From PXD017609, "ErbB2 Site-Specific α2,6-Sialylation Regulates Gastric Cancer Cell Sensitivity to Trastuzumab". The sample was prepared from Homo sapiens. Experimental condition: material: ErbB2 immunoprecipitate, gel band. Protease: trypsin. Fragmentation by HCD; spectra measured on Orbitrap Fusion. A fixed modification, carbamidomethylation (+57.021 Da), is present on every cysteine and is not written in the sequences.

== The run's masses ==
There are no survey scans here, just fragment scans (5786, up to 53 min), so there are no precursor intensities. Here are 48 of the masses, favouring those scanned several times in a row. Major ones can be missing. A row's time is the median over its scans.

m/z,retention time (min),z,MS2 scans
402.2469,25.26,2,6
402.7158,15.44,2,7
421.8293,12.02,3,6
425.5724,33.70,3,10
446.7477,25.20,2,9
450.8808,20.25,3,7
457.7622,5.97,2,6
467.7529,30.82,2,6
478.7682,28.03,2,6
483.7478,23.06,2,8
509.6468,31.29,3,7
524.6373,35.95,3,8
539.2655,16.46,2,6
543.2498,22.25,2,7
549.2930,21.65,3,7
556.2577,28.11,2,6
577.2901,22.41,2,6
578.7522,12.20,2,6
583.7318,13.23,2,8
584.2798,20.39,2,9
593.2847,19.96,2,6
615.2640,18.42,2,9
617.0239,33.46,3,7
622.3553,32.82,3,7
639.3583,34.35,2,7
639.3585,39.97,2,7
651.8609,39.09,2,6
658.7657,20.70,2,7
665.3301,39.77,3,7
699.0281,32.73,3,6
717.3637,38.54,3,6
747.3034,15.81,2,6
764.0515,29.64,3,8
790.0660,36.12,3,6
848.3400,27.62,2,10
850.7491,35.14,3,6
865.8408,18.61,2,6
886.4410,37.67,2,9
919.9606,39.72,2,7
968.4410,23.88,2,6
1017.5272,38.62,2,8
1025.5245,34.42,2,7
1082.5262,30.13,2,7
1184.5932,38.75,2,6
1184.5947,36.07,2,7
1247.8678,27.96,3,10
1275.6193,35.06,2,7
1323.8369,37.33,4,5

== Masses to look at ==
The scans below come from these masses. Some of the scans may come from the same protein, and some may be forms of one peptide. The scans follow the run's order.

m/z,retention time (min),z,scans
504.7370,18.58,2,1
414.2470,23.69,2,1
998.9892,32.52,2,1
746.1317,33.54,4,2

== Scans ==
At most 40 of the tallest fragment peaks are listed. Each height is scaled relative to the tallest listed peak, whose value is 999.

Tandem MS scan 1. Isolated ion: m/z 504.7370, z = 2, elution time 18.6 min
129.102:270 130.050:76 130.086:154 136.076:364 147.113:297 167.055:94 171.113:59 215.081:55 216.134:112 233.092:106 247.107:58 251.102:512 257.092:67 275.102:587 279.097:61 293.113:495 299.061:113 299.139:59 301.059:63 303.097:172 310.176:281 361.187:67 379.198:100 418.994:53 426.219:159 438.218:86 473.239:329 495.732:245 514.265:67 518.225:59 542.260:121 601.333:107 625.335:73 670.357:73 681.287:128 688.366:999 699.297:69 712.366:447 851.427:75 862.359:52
Matched peaks: 147.113 (y1+), 310.176 (y2+), 473.239 (y3+), 601.333 (y4+), 688.366 (y5+), 851.427 (y6+), 426.219 (y6++), 699.297 (b5+), 862.359 (b6+), 129.102 (y1-H2O+), 130.086 (y1-NH3+), 670.357 (y5-H2O+), 303.097 (b2-H2O+), 518.225 (b4-H2O+), 681.287 (b5-H2O+), 130.050 (a1+), 293.113 (a2+), 495.732 (p-H2O++), 216.134 (int SK), 233.092 (int YS-H2O), 251.102 (int YS), 361.187 (int YSK-H2O), 379.198 (int YSK), 542.260 (int YSKY), 136.076 (Imm-Y)
Assignment: [Acetyl]-DYSKYYK
Estimated probability: 85%
From: Keratin, type I cytoskeletal 10 (KRT10, P13645) (or a close relative), a common contaminant

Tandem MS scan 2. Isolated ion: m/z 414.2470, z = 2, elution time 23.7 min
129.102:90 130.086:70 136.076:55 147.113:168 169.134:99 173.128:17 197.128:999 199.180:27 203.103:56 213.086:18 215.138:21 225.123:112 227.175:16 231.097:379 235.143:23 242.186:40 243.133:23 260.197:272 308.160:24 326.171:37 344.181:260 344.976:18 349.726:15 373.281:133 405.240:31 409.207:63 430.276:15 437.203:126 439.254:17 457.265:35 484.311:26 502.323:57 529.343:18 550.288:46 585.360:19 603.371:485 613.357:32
Matched peaks: 147.113 (y1+), 502.323 (y4+), 197.128 (b2+), 326.171 (b3+), 439.254 (b4+), 129.102 (y1-H2O+), 130.086 (y1-NH3+), 484.311 (y4-H2O+), 613.357 (y5-H2O+), 308.160 (b3-H2O+), 169.134 (a2+), 405.240 (p-H2O++)
Assignment: [Delta:H(2)C(2)]-VAELLEK
Estimated probability: 50%
Competing matches: [Delta:H(2)C(2)]-VAELELK - 35%
From: Protein FAM83H (FAM83H, Q6ZRV2), if the peptide is right

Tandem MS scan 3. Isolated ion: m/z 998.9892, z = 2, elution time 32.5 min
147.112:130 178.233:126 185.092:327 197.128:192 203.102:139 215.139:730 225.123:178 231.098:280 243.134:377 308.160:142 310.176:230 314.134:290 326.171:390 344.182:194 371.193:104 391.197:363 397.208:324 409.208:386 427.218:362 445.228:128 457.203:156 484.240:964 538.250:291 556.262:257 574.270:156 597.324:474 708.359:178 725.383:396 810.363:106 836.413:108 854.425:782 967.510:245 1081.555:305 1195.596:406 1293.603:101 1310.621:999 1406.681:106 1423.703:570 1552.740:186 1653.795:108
Matched peaks: 147.112 (y1+), 310.176 (y2+), 397.208 (y3+), 484.240 (y4+), 597.324 (y5+), 725.383 (y6+), 854.425 (y7+), 967.510 (y8+), 1081.555 (y9+), 1195.596 (y10+), 1310.621 (y11+), 1423.703 (y12+), 1552.740 (y13+), 1653.795 (y14+), 243.134 (b2+), 344.182 (b3+), 445.228 (b4+), 574.270 (b5+), 708.359 (y6-NH3+), 836.413 (y7-H2O+), 1293.603 (y11-NH3+), 1406.681 (y12-NH3+), 225.123 (b2-H2O+), 326.171 (b3-H2O+), 427.218 (b4-H2O+), 556.262 (b5-H2O+), 215.139 (a2+), 185.092 (int TT-H2O), 203.102 (int TT), 231.098 (int TE), 371.193 (int IEQ), 457.203 (int IDNN)
Assignment: ELTTEIDNNIEQISSYK
Estimated probability: 99%
From: Keratin, type I cytoskeletal 10 (KRT10, P13645) (or a close relative), a common contaminant

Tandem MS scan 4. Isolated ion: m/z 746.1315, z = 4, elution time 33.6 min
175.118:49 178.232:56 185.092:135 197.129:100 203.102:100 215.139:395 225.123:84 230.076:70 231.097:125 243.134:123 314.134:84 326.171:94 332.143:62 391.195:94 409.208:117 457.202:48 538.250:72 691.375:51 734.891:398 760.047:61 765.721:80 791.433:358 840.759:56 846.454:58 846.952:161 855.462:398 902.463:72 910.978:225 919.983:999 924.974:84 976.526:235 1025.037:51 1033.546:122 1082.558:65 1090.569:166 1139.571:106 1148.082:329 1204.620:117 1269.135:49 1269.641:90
Matched peaks: 175.118 (y1+), 691.375 (y11++), 734.891 (y12++), 791.433 (y13++), 855.462 (y14++), 919.983 (y15++), 976.526 (y16++), 1033.546 (y17++), 1090.569 (y18++), 1148.082 (y19++), 765.721 (y19+++), 1204.620 (y20++), 1269.135 (y21++), 243.134 (b2+), 846.454 (y14-H2O++), 846.952 (y14-NH3++), 910.978 (y15-H2O++), 1025.037 (y17-NH3++), 1139.571 (y19-NH3++), 225.123 (b2-H2O+), 326.171 (b3-H2O+), 215.139 (a2+), 185.092 (int TT-H2O), 203.102 (int TT), 230.076 (int DN), 231.097 (int TE), 314.134 (int TTE-H2O), 332.143 (int TTE), 457.202 (int IDNN), 1269.641 (y21++ iso1)
Assignment: ELTTEIDNNIEQISSYKSEITELRR
Estimated probability: 99%
From: Keratin, type I cytoskeletal 10 (KRT10, P13645) (or a close relative), a common contaminant

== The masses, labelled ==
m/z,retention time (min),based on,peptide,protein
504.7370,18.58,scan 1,[Acetyl]-DYSKYYK,"KRT10 (or a close relative), a contaminant"
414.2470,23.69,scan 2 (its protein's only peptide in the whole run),[Delta:H(2)C(2)]-VAELLEK (uncertain),"FAM83H, if the peptide is right (rests on one peptide)"
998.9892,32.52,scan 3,ELTTEIDNNIEQISSYK,"KRT10 (or a close relative), a contaminant"
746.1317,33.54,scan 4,ELTTEIDNNIEQISSYKSEITELRR,"KRT10 (or a close relative), a contaminant"

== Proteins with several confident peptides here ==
- Scans 1, 3 and 4: 3 peptides of Keratin, type I cytoskeletal 10 (KRT10, P13645), a common contaminant. These scans cover residues 195-201 and 346-370 of its 584 residues.